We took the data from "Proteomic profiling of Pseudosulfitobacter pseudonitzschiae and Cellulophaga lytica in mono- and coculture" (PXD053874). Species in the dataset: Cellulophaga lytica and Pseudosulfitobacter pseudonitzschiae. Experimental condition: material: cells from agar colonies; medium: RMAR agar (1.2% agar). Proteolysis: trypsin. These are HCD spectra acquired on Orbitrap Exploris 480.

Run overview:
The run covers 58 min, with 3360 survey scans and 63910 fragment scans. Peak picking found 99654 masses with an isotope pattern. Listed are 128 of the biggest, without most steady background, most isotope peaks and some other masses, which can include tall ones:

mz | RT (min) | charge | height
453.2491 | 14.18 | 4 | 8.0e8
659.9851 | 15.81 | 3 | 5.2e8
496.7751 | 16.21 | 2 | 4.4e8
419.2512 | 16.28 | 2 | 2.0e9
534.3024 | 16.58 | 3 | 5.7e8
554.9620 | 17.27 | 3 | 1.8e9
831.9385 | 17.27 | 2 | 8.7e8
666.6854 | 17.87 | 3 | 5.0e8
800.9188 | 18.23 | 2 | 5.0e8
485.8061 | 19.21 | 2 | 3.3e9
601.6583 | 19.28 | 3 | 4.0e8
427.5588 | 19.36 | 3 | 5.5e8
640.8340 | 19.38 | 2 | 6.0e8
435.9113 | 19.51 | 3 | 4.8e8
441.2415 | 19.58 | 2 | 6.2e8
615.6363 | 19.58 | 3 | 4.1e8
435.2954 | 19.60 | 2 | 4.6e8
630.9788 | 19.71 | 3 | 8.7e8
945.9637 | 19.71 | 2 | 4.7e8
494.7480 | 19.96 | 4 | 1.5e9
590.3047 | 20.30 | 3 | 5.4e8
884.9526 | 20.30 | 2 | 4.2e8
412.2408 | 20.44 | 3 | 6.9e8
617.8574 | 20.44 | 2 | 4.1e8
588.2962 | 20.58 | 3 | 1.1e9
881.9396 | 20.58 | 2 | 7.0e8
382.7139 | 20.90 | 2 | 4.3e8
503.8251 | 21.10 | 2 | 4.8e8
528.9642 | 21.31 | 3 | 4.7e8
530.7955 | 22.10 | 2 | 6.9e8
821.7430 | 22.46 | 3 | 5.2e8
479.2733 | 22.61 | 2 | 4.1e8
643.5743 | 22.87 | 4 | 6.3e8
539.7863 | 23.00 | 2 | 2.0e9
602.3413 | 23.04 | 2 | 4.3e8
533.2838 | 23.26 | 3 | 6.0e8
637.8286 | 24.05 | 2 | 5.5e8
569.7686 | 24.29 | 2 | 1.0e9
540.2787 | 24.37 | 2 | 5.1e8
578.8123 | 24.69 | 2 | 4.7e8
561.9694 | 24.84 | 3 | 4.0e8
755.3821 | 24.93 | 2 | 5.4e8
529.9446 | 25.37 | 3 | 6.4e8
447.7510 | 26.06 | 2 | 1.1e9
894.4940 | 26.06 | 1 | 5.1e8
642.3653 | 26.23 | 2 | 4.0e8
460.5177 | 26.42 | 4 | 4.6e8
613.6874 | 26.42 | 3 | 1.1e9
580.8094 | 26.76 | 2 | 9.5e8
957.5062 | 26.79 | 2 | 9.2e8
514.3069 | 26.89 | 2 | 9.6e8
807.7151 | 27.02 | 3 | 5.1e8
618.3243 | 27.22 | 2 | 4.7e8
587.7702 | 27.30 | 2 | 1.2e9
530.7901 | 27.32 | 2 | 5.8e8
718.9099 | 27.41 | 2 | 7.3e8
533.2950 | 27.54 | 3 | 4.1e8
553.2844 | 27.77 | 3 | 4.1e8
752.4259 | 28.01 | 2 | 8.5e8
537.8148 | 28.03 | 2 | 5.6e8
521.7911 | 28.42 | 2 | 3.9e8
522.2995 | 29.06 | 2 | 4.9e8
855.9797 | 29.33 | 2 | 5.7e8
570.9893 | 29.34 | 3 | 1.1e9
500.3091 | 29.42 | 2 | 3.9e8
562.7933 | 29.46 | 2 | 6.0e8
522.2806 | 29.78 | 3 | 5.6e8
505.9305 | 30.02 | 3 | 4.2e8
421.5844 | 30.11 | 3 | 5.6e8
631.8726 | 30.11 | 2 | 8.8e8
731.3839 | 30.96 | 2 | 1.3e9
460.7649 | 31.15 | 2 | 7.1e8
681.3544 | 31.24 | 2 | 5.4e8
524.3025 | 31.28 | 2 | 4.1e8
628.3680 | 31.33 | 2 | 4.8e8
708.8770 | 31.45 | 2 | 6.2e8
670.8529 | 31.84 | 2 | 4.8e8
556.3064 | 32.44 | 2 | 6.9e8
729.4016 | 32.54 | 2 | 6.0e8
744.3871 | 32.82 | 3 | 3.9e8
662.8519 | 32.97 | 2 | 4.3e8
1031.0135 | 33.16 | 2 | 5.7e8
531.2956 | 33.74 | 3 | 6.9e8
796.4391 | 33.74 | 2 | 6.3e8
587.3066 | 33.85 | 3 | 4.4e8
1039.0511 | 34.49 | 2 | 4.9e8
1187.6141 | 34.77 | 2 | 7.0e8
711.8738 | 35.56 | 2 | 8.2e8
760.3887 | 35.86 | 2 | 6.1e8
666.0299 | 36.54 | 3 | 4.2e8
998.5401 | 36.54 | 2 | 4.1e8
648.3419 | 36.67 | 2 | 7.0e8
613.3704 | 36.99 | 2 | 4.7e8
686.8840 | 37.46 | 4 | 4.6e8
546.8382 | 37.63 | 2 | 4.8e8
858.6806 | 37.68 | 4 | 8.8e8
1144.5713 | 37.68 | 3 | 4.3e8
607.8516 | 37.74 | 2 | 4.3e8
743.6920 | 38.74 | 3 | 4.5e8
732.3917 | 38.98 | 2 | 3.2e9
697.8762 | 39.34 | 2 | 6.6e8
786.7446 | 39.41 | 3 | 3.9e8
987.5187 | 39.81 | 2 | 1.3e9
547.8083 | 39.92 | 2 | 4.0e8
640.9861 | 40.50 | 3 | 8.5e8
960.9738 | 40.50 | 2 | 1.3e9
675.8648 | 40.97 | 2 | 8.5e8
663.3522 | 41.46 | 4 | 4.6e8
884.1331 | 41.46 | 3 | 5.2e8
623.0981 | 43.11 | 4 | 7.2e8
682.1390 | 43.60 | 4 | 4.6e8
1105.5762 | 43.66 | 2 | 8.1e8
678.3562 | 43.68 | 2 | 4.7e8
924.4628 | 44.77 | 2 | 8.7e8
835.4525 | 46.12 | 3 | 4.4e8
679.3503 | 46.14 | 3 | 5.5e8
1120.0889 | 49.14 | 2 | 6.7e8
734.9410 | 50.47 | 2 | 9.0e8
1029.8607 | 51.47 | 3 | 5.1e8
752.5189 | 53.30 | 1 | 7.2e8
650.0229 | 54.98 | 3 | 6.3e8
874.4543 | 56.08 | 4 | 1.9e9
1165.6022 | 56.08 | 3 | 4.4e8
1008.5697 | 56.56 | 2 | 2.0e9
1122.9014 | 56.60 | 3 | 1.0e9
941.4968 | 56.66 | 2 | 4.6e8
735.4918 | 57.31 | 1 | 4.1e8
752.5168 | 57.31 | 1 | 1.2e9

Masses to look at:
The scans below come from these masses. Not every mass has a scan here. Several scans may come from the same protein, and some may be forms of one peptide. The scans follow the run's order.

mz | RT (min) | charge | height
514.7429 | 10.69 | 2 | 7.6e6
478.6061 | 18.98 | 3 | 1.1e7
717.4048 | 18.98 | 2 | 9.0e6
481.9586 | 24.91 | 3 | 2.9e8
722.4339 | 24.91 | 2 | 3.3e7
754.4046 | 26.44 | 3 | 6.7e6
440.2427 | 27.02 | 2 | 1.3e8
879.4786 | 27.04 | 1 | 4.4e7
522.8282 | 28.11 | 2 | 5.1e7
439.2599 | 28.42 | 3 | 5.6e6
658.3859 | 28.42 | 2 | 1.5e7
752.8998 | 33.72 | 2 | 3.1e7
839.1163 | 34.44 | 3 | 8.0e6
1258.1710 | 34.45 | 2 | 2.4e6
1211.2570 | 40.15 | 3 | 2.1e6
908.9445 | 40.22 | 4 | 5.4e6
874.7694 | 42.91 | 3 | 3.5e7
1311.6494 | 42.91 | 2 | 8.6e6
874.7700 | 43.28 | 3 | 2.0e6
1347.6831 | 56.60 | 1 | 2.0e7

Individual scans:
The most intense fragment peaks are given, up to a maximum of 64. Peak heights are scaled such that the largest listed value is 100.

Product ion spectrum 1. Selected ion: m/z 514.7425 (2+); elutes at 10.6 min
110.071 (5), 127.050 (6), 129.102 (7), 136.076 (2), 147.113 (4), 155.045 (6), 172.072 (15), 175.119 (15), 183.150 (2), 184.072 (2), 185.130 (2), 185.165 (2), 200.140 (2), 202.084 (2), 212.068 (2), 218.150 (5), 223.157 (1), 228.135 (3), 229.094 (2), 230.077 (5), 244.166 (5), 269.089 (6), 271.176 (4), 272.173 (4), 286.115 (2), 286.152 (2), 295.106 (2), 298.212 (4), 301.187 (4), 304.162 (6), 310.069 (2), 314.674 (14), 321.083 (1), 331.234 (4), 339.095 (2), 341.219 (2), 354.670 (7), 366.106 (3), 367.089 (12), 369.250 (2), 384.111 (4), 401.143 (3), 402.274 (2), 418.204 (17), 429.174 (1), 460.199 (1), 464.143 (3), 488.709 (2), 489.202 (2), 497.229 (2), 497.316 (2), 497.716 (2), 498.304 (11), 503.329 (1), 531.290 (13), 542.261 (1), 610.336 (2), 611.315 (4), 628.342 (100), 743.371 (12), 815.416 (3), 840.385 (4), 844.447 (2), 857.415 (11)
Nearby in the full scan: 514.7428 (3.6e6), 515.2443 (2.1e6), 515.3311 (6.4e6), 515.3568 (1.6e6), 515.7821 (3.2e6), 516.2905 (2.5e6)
Best candidate: GNNDPINER
Confidence: 0.99
Marked peaks:
| m/z | ion |
|---|---|
| 155.045 | b2-NH3 |
| 172.072 | b2 |
| 175.119 | y1 |
| 200.140 | int. IN-CO |
| 202.084 | int. ND-CO |
| 228.135 | int. IN |
| 229.094 | int. NN |
| 230.077 | int. ND |
| 269.089 | b3-NH3 |
| 286.115 | b3 |
| 286.152 | y2-H2O |
| 304.162 | y2 |
| 314.674 | y5++ |
| 401.143 | b4 |
| 418.204 | y3 |
| 531.290 | y4 |
| 610.336 | y5-H2O |
| 611.315 | y5-NH3 |
| 628.342 | y5 |
| 743.371 | y6 |
| 840.385 | y7-NH3 |
| 857.415 | y7 |

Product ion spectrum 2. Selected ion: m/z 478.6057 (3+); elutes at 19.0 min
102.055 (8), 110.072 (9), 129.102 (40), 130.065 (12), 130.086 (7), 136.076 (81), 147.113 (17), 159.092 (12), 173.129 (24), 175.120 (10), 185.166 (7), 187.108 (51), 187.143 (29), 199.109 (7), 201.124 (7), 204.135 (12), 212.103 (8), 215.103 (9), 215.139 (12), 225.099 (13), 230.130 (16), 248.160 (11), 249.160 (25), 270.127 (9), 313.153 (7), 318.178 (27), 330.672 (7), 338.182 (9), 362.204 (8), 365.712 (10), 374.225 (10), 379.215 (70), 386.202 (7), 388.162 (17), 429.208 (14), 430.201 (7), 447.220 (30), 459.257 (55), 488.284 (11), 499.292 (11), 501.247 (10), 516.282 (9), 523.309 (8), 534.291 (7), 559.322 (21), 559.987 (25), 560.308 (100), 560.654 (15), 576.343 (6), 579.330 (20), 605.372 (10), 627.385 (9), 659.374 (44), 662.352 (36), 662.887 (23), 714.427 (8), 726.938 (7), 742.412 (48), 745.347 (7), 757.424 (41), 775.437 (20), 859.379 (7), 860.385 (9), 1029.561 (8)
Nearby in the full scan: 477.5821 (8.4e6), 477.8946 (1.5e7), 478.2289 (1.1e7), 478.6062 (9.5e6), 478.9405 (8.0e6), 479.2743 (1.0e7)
Best candidate: YIKEQIVIENGK
Confidence: 0.99
Marked peaks:
| m/z | ion |
|---|---|
| 102.055 | immonium E |
| 129.102 | y1-H2O |
| 130.086 | y1-NH3 |
| 136.076 | immonium Y |
| 147.113 | y1 |
| 187.108 | y2-NH3 |
| 204.135 | y2 |
| 249.160 | a2 |
| 318.178 | y3 |
| 379.215 | b6-H2O++ |
| 386.202 | int. KEQ |
| 429.208 | y4-H2O |
| 447.220 | y4 |
| 499.292 | int. IKEQ |
| 516.282 | b4-H2O |
| 534.291 | b4 |
| 560.308 | y5 |
| 579.330 | y10++ |
| 659.374 | y6 |
| 662.352 | b5 |
| 757.424 | b6-H2O |
| 775.437 | b6 |
| 1029.561 | y9 |

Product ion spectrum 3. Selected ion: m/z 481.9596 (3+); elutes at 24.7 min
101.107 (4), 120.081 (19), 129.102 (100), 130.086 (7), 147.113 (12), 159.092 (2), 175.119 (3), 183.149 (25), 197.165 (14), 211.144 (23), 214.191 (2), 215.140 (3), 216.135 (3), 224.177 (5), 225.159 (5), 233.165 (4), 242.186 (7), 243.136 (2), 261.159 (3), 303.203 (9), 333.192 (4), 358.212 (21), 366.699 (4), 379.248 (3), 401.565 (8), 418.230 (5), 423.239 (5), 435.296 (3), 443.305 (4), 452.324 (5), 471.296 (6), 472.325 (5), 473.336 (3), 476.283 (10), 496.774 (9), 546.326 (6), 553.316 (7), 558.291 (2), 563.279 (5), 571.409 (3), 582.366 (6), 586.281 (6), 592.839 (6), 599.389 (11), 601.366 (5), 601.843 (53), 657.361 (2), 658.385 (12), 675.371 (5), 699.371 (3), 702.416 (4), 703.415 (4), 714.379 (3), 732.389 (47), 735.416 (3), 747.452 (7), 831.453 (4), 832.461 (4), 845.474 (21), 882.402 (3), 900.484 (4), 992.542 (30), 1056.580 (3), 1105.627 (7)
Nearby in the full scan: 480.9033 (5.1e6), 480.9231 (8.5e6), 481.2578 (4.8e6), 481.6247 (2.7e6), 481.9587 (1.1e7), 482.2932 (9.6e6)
Best candidate: KLPLFIGEKDGVK
Confidence: 0.99
Marked peaks:
| m/z | ion |
|---|---|
| 101.107 | a1 |
| 120.081 | immonium F |
| 129.102 | y1-H2O |
| 130.086 | y1-NH3 |
| 147.113 | y1 |
| 183.149 | int. LP-CO |
| 211.144 | int. LP |
| 214.191 | a2 |
| 224.177 | b2-H2O |
| 225.159 | b2-NH3 |
| 233.165 | int. LF-CO |
| 242.186 | b2 |
| 261.159 | int. LF |
| 303.203 | y3 |
| 358.212 | int. PLF |
| 366.699 | y7++ |
| 401.565 | y11+++ |
| 418.230 | y4 |
| 423.239 | y8++ |
| 435.296 | b4-NH3 |
| 452.324 | b4 |
| 471.296 | int. LPLF |
| 476.283 | prec-NH3+++ |
| 496.774 | y9++ |
| 546.326 | y5 |
| 553.316 | y10++ |
| 582.366 | b5-NH3 |
| 592.839 | y11-H2O++ |
| 599.389 | b5 |
| 601.843 | y11++ |
| 657.361 | y6-H2O |
| 658.385 | y12++ |
| 675.371 | y6 |
| 714.379 | y7-H2O |
| 732.389 | y7 |
| 845.474 | y8 |
| 992.542 | y9 |
| 1105.627 | y10 |

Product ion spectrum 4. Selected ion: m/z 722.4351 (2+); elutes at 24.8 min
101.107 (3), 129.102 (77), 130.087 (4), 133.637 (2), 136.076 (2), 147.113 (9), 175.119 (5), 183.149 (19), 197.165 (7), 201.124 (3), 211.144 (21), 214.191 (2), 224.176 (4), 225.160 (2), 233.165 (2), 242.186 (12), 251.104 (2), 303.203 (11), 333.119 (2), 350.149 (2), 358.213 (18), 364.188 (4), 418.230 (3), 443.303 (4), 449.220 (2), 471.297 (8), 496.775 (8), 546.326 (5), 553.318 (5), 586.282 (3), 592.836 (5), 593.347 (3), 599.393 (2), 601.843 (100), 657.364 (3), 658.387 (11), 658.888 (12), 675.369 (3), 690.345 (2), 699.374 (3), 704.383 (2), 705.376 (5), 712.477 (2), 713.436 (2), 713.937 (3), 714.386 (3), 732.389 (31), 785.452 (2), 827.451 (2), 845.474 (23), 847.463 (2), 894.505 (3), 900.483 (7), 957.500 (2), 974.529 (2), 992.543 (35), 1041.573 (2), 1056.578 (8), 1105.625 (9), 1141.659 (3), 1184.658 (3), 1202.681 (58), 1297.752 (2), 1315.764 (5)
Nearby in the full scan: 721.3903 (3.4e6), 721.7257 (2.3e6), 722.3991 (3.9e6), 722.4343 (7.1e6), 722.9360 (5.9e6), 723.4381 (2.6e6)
Same neutral mass as scan 3, at another charge and at about the same time. Recurring here: that scan's y7, y8, y9, y9++, y10, y10++, y11++ and y12++.
Best candidate: KLPLFIGEKDGVK
Confidence: 0.99
Marked peaks:
| m/z | ion |
|---|---|
| 101.107 | a1 |
| 129.102 | y1-H2O |
| 130.087 | y1-NH3 |
| 147.113 | y1 |
| 183.149 | int. LP-CO |
| 211.144 | int. LP |
| 214.191 | a2 |
| 224.176 | b2-H2O |
| 225.160 | b2-NH3 |
| 242.186 | b2 |
| 303.203 | y3 |
| 358.213 | int. PLF |
| 418.230 | y4 |
| 471.297 | int. LPLF |
| 496.775 | y9++ |
| 546.326 | y5 |
| 553.318 | y10++ |
| 592.836 | y11-H2O++ |
| 599.393 | b5 |
| 601.843 | y11++ |
| 657.364 | y6-H2O |
| 658.387 | y12++ |
| 658.888 | y12++ isotope |
| 675.369 | y6 |
| 712.477 | b6 |
| 714.386 | y7-H2O |
| 732.389 | y7 |
| 845.474 | y8 |
| 974.529 | y9-H2O |
| 992.543 | y9 |
| 1105.625 | y10 |
| 1141.659 | b10 |
| 1202.681 | y11 |
| 1297.752 | b12 |
| 1315.764 | y12 |

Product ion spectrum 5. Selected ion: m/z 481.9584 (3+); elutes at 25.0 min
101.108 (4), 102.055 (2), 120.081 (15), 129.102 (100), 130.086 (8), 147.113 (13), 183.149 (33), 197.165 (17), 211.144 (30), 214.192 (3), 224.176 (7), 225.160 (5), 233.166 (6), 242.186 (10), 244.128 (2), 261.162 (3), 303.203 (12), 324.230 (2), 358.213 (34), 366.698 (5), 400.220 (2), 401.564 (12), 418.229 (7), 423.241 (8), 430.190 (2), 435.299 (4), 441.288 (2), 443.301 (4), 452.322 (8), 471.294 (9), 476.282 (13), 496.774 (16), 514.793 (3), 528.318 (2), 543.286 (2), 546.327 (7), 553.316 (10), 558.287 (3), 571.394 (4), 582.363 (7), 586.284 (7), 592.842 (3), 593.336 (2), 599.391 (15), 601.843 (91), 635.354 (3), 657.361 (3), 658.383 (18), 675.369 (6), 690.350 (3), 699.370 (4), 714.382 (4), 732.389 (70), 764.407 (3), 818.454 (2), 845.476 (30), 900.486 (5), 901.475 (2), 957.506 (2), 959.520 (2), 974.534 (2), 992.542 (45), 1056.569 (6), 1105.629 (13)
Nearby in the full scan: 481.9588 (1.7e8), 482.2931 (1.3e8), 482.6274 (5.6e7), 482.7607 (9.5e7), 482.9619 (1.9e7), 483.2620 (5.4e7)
The same neutral mass as scan 4, in a different charge state and at about the same time. The peaks in common include that scan's y7, y8, y9, y9++, y10, y10++, y11++ and y12++.
Best candidate: KLPLFIGEKDGVK
Confidence: 0.99
Marked peaks:
| m/z | ion |
|---|---|
| 101.108 | a1 |
| 102.055 | immonium E |
| 120.081 | immonium F |
| 129.102 | y1-H2O |
| 130.086 | y1-NH3 |
| 147.113 | y1 |
| 183.149 | int. LP-CO |
| 211.144 | int. LP |
| 214.192 | a2 |
| 224.176 | b2-H2O |
| 225.160 | b2-NH3 |
| 233.166 | int. LF-CO |
| 242.186 | b2 |
| 244.128 | int. KD |
| 261.162 | int. LF |
| 303.203 | y3 |
| 324.230 | int. LPL |
| 358.213 | int. PLF |
| 366.698 | y7++ |
| 400.220 | y4-H2O |
| 401.564 | y11+++ |
| 418.229 | y4 |
| 423.241 | y8++ |
| 430.190 | int. GEKD |
| 435.299 | b4-NH3 |
| 452.322 | b4 |
| 471.294 | int. LPLF |
| 476.282 | prec-NH3+++ |
| 496.774 | y9++ |
| 528.318 | y5-H2O |
| 546.327 | y5 |
| 553.316 | y10++ |
| 571.394 | a5 |
| 582.363 | b5-NH3 |
| 592.842 | y11-H2O++ |
| 593.336 | y11-NH3++ |
| 599.391 | b5 |
| 601.843 | y11++ |
| 657.361 | y6-H2O |
| 658.383 | y12++ |
| 675.369 | y6 |
| 714.382 | y7-H2O |
| 732.389 | y7 |
| 845.476 | y8 |
| 974.534 | y9-H2O |
| 992.542 | y9 |
| 1105.629 | y10 |

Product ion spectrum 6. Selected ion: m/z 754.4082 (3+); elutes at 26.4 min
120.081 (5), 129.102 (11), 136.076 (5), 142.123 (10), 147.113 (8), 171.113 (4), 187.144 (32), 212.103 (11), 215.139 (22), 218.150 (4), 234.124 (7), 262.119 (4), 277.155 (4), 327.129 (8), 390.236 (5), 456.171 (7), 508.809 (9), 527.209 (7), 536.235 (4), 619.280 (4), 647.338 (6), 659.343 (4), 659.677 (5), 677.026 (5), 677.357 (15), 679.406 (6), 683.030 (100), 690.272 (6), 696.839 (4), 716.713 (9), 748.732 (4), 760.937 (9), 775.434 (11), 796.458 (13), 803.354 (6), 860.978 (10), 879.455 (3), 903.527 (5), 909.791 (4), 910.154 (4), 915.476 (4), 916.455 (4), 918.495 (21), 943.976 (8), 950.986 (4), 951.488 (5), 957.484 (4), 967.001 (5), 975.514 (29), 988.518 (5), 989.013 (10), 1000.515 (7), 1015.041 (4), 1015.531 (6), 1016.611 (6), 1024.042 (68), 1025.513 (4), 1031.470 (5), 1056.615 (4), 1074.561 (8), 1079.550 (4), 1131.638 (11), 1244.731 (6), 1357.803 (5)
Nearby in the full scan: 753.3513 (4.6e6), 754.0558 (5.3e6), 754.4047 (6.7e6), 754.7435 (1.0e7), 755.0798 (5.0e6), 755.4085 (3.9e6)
Best candidate: ITPNDEAYLIDLKKQETAAK
Confidence: 0.99
Marked peaks:
| m/z | ion |
|---|---|
| 129.102 | y1-H2O |
| 136.076 | immonium Y |
| 147.113 | y1 |
| 187.144 | a2 |
| 212.103 | int. PN |
| 215.139 | b2 |
| 218.150 | y2 |
| 277.155 | int. YL |
| 327.129 | int. PND |
| 390.236 | y4 |
| 456.171 | int. PNDE |
| 508.809 | y9++ |
| 527.209 | int. PNDEA |
| 647.338 | y6 |
| 679.406 | y12++ |
| 683.030 | y18+++ |
| 690.272 | int. PNDEAY |
| 716.713 | y19+++ |
| 748.732 | prec-NH3+++ |
| 760.937 | y13++ |
| 775.434 | y7 |
| 796.458 | y14++ |
| 860.978 | y15++ |
| 903.527 | y8 |
| 918.495 | y16++ |
| 967.001 | y17-NH3++ |
| 975.514 | y17++ |
| 1015.041 | y18-H2O++ |
| 1015.531 | y18-NH3++ |
| 1016.611 | y9 |
| 1024.042 | y18++ |
| 1074.561 | y19++ |
| 1131.638 | y10 |
| 1244.731 | y11 |
| 1357.803 | y12 |

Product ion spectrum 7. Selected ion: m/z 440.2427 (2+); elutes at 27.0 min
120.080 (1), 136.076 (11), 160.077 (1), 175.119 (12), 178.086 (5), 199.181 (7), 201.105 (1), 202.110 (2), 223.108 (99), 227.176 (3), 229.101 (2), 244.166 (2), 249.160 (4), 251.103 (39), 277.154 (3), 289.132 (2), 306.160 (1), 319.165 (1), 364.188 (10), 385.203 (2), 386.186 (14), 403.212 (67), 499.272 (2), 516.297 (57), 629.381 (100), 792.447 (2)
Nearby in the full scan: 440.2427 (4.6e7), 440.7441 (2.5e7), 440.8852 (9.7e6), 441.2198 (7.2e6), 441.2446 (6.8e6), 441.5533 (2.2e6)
Best candidate: SYIIPMR
Confidence: 0.99
Marked peaks:
| m/z | ion |
|---|---|
| 136.076 | immonium Y |
| 175.119 | y1 |
| 199.181 | int. II-CO |
| 201.105 | int. PM-CO |
| 223.108 | a2 |
| 227.176 | int. II |
| 229.101 | int. PM |
| 249.160 | int. YI-CO |
| 251.103 | b2 |
| 277.154 | int. YI |
| 289.132 | y2-NH3 |
| 306.160 | y2 |
| 364.188 | b3 |
| 385.203 | y3-H2O |
| 386.186 | y3-NH3 |
| 403.212 | y3 |
| 499.272 | y4-NH3 |
| 516.297 | y4 |
| 629.381 | y5 |
| 792.447 | y6 |

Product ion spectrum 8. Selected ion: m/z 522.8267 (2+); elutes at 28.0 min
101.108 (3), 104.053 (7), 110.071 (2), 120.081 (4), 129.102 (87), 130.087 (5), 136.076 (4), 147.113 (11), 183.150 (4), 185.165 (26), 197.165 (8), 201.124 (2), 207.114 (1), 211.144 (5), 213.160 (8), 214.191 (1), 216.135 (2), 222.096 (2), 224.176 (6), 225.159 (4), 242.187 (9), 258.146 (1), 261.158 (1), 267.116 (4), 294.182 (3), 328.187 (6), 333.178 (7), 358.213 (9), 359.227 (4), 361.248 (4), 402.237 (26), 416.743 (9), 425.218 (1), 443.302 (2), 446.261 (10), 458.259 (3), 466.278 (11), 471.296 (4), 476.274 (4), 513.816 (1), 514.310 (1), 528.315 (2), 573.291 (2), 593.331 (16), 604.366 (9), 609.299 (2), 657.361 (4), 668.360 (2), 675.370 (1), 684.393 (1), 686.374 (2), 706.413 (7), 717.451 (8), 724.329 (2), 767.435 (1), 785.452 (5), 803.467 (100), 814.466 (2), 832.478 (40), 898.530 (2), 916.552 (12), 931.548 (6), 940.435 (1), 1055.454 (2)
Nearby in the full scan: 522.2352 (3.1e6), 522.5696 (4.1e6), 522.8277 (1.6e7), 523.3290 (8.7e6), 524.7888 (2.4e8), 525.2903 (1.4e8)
Against scan 5, this peptide measures about 399.21 Da lighter. Shared peaks include that scan's b2 and y1. Moved by the same mass, divided by the ion's charge: scan 5's y7 to 333.178 (y3 here), y8 to 446.261 (y4 here), y9 to 593.331 (y5 here), y10 to 706.413 (y6 here), y11++ to 402.237 (y7++ here).
Best candidate: KLPLFIGEK
Confidence: 0.99
Marked peaks:
| m/z | ion |
|---|---|
| 101.108 | a1 |
| 120.081 | immonium F |
| 129.102 | y1-H2O |
| 130.087 | y1-NH3 |
| 147.113 | y1 |
| 183.150 | int. LP-CO |
| 211.144 | int. LP |
| 214.191 | a2 |
| 224.176 | b2-H2O |
| 225.159 | b2-NH3 |
| 242.187 | b2 |
| 258.146 | y2-H2O |
| 261.158 | int. LF |
| 333.178 | y3 |
| 358.213 | int. PLF |
| 402.237 | y7++ |
| 446.261 | y4 |
| 471.296 | int. LPLF |
| 513.816 | prec-H2O++ |
| 514.310 | prec-NH3++ |
| 528.315 | int. PLFIG |
| 593.331 | y5 |
| 657.361 | int. PLFIGE |
| 706.413 | y6 |
| 785.452 | y7-H2O |
| 803.467 | y7 |
| 916.552 | y8 |

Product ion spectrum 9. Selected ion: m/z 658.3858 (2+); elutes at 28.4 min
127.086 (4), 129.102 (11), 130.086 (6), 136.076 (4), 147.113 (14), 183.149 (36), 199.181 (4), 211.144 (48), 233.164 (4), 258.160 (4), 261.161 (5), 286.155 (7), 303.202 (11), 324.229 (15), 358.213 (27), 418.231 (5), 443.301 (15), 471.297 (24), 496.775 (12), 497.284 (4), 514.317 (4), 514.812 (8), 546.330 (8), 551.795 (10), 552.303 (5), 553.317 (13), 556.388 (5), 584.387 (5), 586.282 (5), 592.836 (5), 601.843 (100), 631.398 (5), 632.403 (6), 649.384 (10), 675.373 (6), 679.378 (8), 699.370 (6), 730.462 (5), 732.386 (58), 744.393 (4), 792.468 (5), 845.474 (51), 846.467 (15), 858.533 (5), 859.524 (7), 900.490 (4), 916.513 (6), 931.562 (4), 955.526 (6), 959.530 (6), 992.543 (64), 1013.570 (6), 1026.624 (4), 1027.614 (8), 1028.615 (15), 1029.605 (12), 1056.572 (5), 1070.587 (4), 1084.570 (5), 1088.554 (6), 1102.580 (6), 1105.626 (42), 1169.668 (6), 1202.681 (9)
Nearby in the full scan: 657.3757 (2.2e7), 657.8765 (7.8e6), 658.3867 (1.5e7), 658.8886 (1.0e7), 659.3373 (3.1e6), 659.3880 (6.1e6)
Against scan 5, this peptide measures about 128.10 Da lighter. Shared peaks include that scan's y6, y7, y8, y9, y9++, y10, y10++ and y11++. Shifted by that mass: that scan's b4 to 324.229 (b3 here), b5 to 471.297 (b4 here).
Best candidate: LPLFIGEKDGVK
Confidence: 0.99
Marked peaks:
| m/z | ion |
|---|---|
| 129.102 | y1-H2O |
| 130.086 | y1-NH3 |
| 147.113 | y1 |
| 183.149 | a2 |
| 211.144 | b2 |
| 233.164 | int. LF-CO |
| 261.161 | int. LF |
| 303.202 | y3 |
| 324.229 | b3 |
| 358.213 | int. PLF |
| 418.231 | y4 |
| 443.301 | a4 |
| 471.297 | b4 |
| 496.775 | y9++ |
| 546.330 | y5 |
| 553.317 | y10++ |
| 556.388 | a5 |
| 584.387 | b5 |
| 592.836 | y11-H2O++ |
| 601.843 | y11++ |
| 649.384 | prec-H2O++ |
| 675.373 | y6 |
| 732.386 | y7 |
| 845.474 | y8 |
| 992.543 | y9 |
| 1013.570 | b9 |
| 1070.587 | b10 |
| 1105.626 | y10 |
| 1169.668 | b11 |
| 1202.681 | y11 |
Probable second peptide in the scan: MTEYLGYNVVK (2+, m/z 658.83): y6 679.378, y7 792.468, y8 955.526, y9 1084.570

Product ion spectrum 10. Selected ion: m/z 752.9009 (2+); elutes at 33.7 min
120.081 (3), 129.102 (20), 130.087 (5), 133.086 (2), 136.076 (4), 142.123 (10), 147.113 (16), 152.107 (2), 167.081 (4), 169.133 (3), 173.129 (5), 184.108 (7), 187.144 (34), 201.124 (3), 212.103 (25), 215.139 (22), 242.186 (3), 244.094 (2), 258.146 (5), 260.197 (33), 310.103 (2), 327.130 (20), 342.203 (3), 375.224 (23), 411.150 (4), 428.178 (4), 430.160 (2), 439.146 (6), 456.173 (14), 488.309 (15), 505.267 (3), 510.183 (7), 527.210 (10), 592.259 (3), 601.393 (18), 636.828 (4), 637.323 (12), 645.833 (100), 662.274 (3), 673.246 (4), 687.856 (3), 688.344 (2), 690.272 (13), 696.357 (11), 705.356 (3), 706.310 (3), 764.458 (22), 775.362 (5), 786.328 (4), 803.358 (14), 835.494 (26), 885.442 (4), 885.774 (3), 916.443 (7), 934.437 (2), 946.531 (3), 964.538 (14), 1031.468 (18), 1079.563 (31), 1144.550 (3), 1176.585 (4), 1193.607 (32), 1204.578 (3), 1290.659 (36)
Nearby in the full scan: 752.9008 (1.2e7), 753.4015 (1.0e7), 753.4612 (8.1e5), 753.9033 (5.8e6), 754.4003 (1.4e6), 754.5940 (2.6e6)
Against scan 6, the neutral mass is about 756.42 Da lighter. Recurring here: scan 6's b2 and y1. Shifted by that mass, divided by the ion's charge: scan 6's y9 to 260.197 (y2 here), y10 to 375.224 (y3 here), y11 to 488.309 (y4 here), y12 to 601.393 (y5 here), y18++ to 645.833 (y11++ here).
Best candidate: ITPNDEAYLIDLK
Confidence: 0.99
Marked peaks:
| m/z | ion |
|---|---|
| 129.102 | y1-H2O |
| 130.087 | y1-NH3 |
| 136.076 | immonium Y |
| 147.113 | y1 |
| 184.108 | int. PN-CO |
| 187.144 | a2 |
| 212.103 | int. PN |
| 215.139 | b2 |
| 242.186 | y2-H2O |
| 260.197 | y2 |
| 327.130 | int. PND |
| 342.203 | int. LID |
| 375.224 | y3 |
| 428.178 | int. TPND |
| 430.160 | int. NDEA |
| 456.173 | int. PNDE |
| 488.309 | y4 |
| 505.267 | int. YLID |
| 527.210 | int. PNDEA |
| 601.393 | y5 |
| 636.828 | y11-H2O++ |
| 637.323 | y11-NH3++ |
| 645.833 | y11++ |
| 690.272 | int. PNDEAY |
| 696.357 | y12++ |
| 764.458 | y6 |
| 835.494 | y7 |
| 946.531 | y8-H2O |
| 964.538 | y8 |
| 1079.563 | y9 |
| 1176.585 | y10-NH3 |
| 1193.607 | y10 |
| 1290.659 | y11 |

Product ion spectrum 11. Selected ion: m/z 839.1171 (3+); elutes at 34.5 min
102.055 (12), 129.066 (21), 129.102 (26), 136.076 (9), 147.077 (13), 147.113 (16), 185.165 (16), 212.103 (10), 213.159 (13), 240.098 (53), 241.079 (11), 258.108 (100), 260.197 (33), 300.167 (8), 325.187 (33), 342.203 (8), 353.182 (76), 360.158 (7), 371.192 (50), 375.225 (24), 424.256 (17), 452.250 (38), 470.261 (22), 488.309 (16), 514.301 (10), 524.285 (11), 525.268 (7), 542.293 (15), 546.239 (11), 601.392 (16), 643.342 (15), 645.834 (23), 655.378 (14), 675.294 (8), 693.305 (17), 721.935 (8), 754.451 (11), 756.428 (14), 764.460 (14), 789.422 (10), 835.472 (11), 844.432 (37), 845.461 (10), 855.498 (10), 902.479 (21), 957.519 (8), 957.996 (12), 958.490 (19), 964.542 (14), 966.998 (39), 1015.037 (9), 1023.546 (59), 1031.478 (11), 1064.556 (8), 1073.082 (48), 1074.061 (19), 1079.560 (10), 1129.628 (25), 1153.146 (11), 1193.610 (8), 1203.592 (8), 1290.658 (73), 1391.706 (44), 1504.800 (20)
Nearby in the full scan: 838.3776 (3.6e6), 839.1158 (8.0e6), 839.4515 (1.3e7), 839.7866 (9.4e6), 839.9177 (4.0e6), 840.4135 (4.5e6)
Relative to scan 10, this peptide measures about 1010.54 Da heavier. Recurring here: scan 10's y4, y5, y6, y8, y9, y10, y11 and y11++.
Best candidate: EQIVIENGKITPNDEAYLIDLK
Confidence: 0.99
Marked peaks:
| m/z | ion |
|---|---|
| 102.055 | a1 |
| 129.102 | y1-H2O |
| 136.076 | immonium Y |
| 147.113 | y1 |
| 185.165 | int. IV-CO |
| 212.103 | int. PN |
| 213.159 | int. IV |
| 240.098 | b2-H2O |
| 241.079 | b2-NH3 |
| 258.108 | b2 |
| 260.197 | y2 |
| 300.167 | int. NGK |
| 342.203 | int. VIE |
| 353.182 | b3-H2O |
| 371.192 | b3 |
| 375.225 | y3 |
| 452.250 | b4-H2O |
| 470.261 | b4 |
| 488.309 | y4 |
| 601.392 | y5 |
| 645.834 | y11++ |
| 764.460 | y6 |
| 845.461 | y15++ |
| 902.479 | y16++ |
| 957.996 | y17-H2O++ |
| 958.490 | y17-NH3++ |
| 964.542 | y8 |
| 966.998 | y17++ |
| 1015.037 | y18-NH3++ |
| 1023.546 | y18++ |
| 1064.556 | y19-NH3++ |
| 1073.082 | y19++ |
| 1079.560 | y9 |
| 1129.628 | y20++ |
| 1193.610 | y10 |
| 1290.658 | y11 |
| 1391.706 | y12 |
| 1504.800 | y13 |

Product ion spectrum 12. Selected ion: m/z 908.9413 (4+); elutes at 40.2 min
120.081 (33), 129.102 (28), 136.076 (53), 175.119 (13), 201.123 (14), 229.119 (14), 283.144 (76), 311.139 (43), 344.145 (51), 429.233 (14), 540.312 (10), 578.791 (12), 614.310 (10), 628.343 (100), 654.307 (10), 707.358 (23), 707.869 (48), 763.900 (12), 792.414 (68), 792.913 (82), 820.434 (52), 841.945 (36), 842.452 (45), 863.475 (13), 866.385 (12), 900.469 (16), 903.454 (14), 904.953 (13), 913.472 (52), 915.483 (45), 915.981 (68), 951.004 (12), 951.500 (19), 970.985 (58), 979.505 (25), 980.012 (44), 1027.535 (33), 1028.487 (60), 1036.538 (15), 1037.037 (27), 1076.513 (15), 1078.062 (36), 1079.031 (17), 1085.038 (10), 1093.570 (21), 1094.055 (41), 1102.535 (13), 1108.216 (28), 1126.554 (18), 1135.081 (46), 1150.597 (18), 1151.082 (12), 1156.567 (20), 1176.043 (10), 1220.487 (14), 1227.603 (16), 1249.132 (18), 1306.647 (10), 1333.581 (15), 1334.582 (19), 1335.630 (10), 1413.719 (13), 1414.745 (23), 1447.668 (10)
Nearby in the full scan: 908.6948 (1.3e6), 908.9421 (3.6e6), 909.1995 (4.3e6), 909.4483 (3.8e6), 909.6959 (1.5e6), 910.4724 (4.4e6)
Best candidate: YFMDDFKGESILNN[+0.9840]GAFVGISVAKGNNDPINER
Confidence: 0.65
Runners-up: YFMDDFKGESILN[+0.9840]NGAFVGISVAKGNNDPINER [0.25]
The doubt is over which residue is modified.
Marked peaks (top candidate):
| m/z | ion |
|---|---|
| 120.081 | immonium F |
| 136.076 | immonium Y |
| 175.119 | y1 |
| 201.123 | int. SI |
| 283.144 | a2 |
| 311.139 | b2 |
| 578.791 | y10++ |
| 614.310 | y11++ |
| 628.343 | y5 |
| 707.358 | y13++ |
| 763.900 | y14++ |
| 792.414 | y15++ |
| 792.913 | y15++ isotope |
| 841.945 | y16++ |
| 842.452 | y16++ isotope |
| 915.483 | y17++ |
| 915.981 | y17++ isotope |
| 951.004 | y18++ |
| 951.500 | y18++ isotope |
| 970.985 | y19-NH3++ |
| 979.505 | y19++ |
| 980.012 | y19++ isotope |
| 1028.487 | y9 |
| 1037.037 | y20++ |
| 1085.038 | y21-H2O++ |
| 1094.055 | y21++ |
| 1108.216 | y31+++ |
| 1150.597 | y22++ |
| 1156.567 | y10 |
| 1220.487 | b10 |
| 1227.603 | y11 |
| 1306.647 | y25-NH3++ |
| 1333.581 | b11 |
| 1334.582 | b11 isotope |
| 1413.719 | y13 |

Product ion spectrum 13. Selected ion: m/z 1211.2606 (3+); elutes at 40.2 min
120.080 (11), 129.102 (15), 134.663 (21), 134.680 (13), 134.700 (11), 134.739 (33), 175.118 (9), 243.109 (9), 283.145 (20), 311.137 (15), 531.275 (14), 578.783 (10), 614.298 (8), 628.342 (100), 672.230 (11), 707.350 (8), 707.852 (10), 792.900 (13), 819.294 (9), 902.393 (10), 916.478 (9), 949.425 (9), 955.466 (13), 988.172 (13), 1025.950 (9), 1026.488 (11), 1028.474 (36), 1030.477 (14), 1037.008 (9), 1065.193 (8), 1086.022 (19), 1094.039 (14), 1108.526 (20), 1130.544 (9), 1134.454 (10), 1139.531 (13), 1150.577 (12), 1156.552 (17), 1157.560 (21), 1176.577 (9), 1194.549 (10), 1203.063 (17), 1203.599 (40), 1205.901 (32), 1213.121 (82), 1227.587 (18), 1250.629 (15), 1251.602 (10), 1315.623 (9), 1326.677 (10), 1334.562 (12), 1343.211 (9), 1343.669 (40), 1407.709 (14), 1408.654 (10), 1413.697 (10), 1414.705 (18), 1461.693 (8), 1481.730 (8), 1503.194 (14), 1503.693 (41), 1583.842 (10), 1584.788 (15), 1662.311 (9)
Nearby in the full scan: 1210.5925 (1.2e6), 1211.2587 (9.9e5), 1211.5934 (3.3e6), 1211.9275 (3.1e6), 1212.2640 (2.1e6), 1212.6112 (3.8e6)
Best candidate: YFMDDFKGESILNNGAFVGISVAKGNNDPINER
Confidence: 0.90
Marked peaks:
| m/z | ion |
|---|---|
| 120.080 | immonium F |
| 175.118 | y1 |
| 243.109 | int. NGA |
| 283.145 | a2 |
| 311.137 | b2 |
| 531.275 | y4 |
| 578.783 | y10++ |
| 614.298 | y11++ |
| 628.342 | y5 |
| 672.230 | b5 |
| 707.350 | y13++ |
| 707.852 | y13++ isotope |
| 819.294 | b6 |
| 1028.474 | y9 |
| 1139.531 | y10-NH3 |
| 1156.552 | y10 |
| 1157.560 | y10 isotope |
| 1194.549 | b22-NH3++ |
| 1203.063 | b22++ |
| 1227.587 | y11 |
| 1326.677 | y12 |
| 1413.697 | y13 |
| 1583.842 | y15 |

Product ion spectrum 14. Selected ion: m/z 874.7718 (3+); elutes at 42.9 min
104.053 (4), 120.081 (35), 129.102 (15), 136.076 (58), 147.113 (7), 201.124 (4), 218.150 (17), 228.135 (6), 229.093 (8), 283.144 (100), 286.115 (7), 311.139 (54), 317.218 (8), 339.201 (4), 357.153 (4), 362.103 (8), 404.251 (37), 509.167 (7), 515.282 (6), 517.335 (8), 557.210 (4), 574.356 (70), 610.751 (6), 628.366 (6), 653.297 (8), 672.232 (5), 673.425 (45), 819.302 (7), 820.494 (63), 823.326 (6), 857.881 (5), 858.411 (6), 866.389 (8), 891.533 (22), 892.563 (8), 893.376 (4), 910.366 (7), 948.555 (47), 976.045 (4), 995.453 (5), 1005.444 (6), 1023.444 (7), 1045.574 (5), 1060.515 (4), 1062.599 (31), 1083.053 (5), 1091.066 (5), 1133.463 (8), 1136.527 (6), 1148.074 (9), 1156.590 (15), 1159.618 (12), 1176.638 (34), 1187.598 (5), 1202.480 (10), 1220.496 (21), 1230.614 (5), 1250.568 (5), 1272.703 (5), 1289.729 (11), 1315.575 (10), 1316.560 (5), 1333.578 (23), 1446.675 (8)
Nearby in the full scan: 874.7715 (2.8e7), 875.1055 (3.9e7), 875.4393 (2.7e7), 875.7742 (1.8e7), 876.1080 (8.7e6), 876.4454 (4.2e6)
Against scan 13, the neutral mass is about 1009.47 Da lighter. The peaks in common include scan 13's b2, b5 and b6. Shifted by that mass: that scan's y12 to 317.218 (y3 here).
Best candidate: YFMDDFKGESILNNGAFVGISVAK
Confidence: 0.99
Marked peaks:
| m/z | ion |
|---|---|
| 104.053 | immonium M |
| 120.081 | immonium F |
| 129.102 | y1-H2O |
| 136.076 | immonium Y |
| 147.113 | y1 |
| 201.124 | y2-NH3 |
| 218.150 | y2 |
| 228.135 | int. LN |
| 229.093 | int. NN |
| 283.144 | a2 |
| 286.115 | int. NNG |
| 311.139 | b2 |
| 317.218 | y3 |
| 357.153 | int. NNGA |
| 362.103 | int. MDD |
| 404.251 | y4 |
| 509.167 | int. FMDD |
| 517.335 | y5 |
| 557.210 | b4 |
| 574.356 | y6 |
| 610.751 | b10++ |
| 672.232 | b5 |
| 673.425 | y7 |
| 819.302 | b6 |
| 820.494 | y8 |
| 857.881 | b15-NH3++ |
| 866.389 | b15++ |
| 891.533 | y9 |
| 948.555 | y10 |
| 976.045 | y19++ |
| 1045.574 | y11-NH3 |
| 1062.599 | y11 |
| 1091.066 | y21++ |
| 1133.463 | b9 |
| 1148.074 | y22-NH3++ |
| 1156.590 | y22++ |
| 1159.618 | y12-NH3 |
| 1176.638 | y12 |
| 1202.480 | b10-H2O |
| 1220.496 | b10 |
| 1272.703 | y13-NH3 |
| 1289.729 | y13 |
| 1315.575 | b11-H2O |
| 1316.560 | b11-NH3 |
| 1333.578 | b11 |
| 1446.675 | b12 |

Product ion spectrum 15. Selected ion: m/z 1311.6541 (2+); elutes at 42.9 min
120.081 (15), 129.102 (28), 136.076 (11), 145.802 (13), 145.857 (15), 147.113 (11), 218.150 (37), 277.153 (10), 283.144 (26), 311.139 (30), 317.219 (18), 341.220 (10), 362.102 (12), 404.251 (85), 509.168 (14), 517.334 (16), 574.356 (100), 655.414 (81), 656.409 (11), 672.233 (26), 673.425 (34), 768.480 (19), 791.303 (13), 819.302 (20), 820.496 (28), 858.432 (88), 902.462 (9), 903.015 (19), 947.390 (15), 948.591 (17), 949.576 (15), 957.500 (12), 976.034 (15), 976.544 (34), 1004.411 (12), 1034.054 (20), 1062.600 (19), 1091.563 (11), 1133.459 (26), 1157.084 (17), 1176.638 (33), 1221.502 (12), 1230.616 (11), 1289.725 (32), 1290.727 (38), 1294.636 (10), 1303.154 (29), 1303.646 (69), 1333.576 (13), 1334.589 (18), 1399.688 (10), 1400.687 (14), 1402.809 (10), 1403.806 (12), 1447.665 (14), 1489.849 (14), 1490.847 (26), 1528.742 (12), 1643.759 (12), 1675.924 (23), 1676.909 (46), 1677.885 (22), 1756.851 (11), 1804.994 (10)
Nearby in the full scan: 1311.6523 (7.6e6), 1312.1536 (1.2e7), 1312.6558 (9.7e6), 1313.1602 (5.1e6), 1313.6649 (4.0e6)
Same neutral mass as scan 14, in a different charge state and at about the same time. The peaks in common include that scan's y5, y6, y7, y8, y11, y12, y13 and y19++.
Best candidate: YFMDDFKGESILNNGAFVGISVAK
Confidence: 0.99
Marked peaks:
| m/z | ion |
|---|---|
| 120.081 | immonium F |
| 129.102 | y1-H2O |
| 136.076 | immonium Y |
| 147.113 | y1 |
| 218.150 | y2 |
| 283.144 | a2 |
| 311.139 | b2 |
| 317.219 | y3 |
| 362.102 | int. MDD |
| 404.251 | y4 |
| 509.168 | int. FMDD |
| 517.334 | y5 |
| 574.356 | y6 |
| 655.414 | y7-H2O |
| 672.233 | b5 |
| 673.425 | y7 |
| 791.303 | a6 |
| 819.302 | b6 |
| 820.496 | y8 |
| 947.390 | b7 |
| 976.034 | y19++ |
| 1004.411 | b8 |
| 1062.600 | y11 |
| 1133.459 | b9 |
| 1176.638 | y12 |
| 1289.725 | y13 |
| 1290.727 | y13 isotope |
| 1333.576 | b11 |
| 1334.589 | b11 isotope |
| 1402.809 | y14 |
| 1403.806 | y14 isotope |
| 1489.849 | y15 |
Probable second peptide in the scan: IINLSNLVIDGAGGNDVVPETENLR (2+, m/z 1311.70): b3 341.220, y7 858.432, y8 957.500, y13 1399.688

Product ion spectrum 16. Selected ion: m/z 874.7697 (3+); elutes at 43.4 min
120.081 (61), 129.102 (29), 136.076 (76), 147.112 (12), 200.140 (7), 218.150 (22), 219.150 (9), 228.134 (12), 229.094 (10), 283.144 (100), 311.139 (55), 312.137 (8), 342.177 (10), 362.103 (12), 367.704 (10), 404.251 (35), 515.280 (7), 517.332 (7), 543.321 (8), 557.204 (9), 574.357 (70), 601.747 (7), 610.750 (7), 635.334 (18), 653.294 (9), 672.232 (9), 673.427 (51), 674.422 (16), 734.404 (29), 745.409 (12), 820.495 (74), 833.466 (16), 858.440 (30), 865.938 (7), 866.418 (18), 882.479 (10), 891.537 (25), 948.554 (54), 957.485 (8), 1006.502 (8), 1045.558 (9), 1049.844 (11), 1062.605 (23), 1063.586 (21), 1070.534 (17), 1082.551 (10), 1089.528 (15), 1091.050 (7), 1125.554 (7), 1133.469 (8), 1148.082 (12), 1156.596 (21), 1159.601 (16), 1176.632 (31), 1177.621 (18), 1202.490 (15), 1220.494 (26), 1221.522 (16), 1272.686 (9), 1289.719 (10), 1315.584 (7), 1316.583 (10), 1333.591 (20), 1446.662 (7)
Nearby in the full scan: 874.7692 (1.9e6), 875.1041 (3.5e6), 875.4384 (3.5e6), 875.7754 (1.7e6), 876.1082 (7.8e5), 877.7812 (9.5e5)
The same precursor as scan 14. Shared peaks include that scan's y8, y9, y10, y11, y12, y13, y21++ and y22++.
Best candidate: YFMDDFKGESILNNGAFVGISVAK
Confidence: 0.99
Marked peaks:
| m/z | ion |
|---|---|
| 120.081 | immonium F |
| 129.102 | y1-H2O |
| 136.076 | immonium Y |
| 147.112 | y1 |
| 200.140 | y2-H2O |
| 218.150 | y2 |
| 228.134 | int. LN |
| 229.094 | int. NN |
| 283.144 | a2 |
| 311.139 | b2 |
| 342.177 | int. LNN |
| 362.103 | int. MDD |
| 404.251 | y4 |
| 517.332 | y5 |
| 557.204 | b4 |
| 574.357 | y6 |
| 601.747 | b10-H2O++ |
| 610.750 | b10++ |
| 672.232 | b5 |
| 673.427 | y7 |
| 745.409 | y15++ |
| 820.495 | y8 |
| 891.537 | y9 |
| 948.554 | y10 |
| 1045.558 | y11-NH3 |
| 1062.605 | y11 |
| 1082.551 | y21-NH3++ |
| 1091.050 | y21++ |
| 1133.469 | b9 |
| 1148.082 | y22-NH3++ |
| 1156.596 | y22++ |
| 1159.601 | y12-NH3 |
| 1176.632 | y12 |
| 1202.490 | b10-H2O |
| 1220.494 | b10 |
| 1272.686 | y13-NH3 |
| 1289.719 | y13 |
| 1315.584 | b11-H2O |
| 1316.583 | b11-H2O isotope |
| 1333.591 | b11 |
| 1446.662 | b12 |
Probable second peptide in the scan: HGVPPFVVFQDPSIDDMALKYPTSMEDMLNIHGVGEGKAK (5+, m/z 874.84): b6 635.334, b7 734.404, b8 833.466, y9 882.479

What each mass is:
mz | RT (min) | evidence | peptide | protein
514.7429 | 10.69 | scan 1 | GNNDPINER | nqrC
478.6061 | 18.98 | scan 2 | YIKEQIVIENGK | nqrC
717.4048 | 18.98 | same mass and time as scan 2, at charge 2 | YIKEQIVIENGK | nqrC
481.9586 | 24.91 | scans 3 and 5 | KLPLFIGEKDGVK | nqrC
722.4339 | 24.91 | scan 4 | KLPLFIGEKDGVK | nqrC
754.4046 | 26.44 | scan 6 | ITPNDEAYLIDLKKQETAAK | nqrC
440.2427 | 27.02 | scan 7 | SYIIPMR | nqrC
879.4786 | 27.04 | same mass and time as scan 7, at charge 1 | SYIIPMR | nqrC
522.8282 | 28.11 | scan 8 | KLPLFIGEK | nqrC
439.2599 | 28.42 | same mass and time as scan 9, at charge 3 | LPLFIGEKDGVK | nqrC
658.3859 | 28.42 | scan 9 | LPLFIGEKDGVK | nqrC
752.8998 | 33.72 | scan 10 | ITPNDEAYLIDLK | nqrC
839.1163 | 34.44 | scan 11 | EQIVIENGKITPNDEAYLIDLK | nqrC
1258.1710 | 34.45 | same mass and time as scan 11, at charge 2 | EQIVIENGKITPNDEAYLIDLK | nqrC
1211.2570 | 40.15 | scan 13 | YFMDDFKGESILNNGAFVGISVAKGNNDPINER | nqrC
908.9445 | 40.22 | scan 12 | YFMDDFKGESILNN[+0.9840]GAFVGISVAKGNNDPINER (site uncertain) | nqrC
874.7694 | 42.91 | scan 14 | YFMDDFKGESILNNGAFVGISVAK | nqrC
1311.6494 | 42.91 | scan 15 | YFMDDFKGESILNNGAFVGISVAK | nqrC
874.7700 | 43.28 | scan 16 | YFMDDFKGESILNNGAFVGISVAK | nqrC
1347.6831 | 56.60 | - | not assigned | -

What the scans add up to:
- Scans 1, 2, 3, 4, 5, 6, 7, 8, 9, 10, 11, 12, 13, 14, 15 and 16: 11 peptides of Na(+)-translocating NADH-quinone reductase subunit C (nqrC, F0RB63). These scans cover residues 79-110, 116-135 and 177-209 of its 249 residues.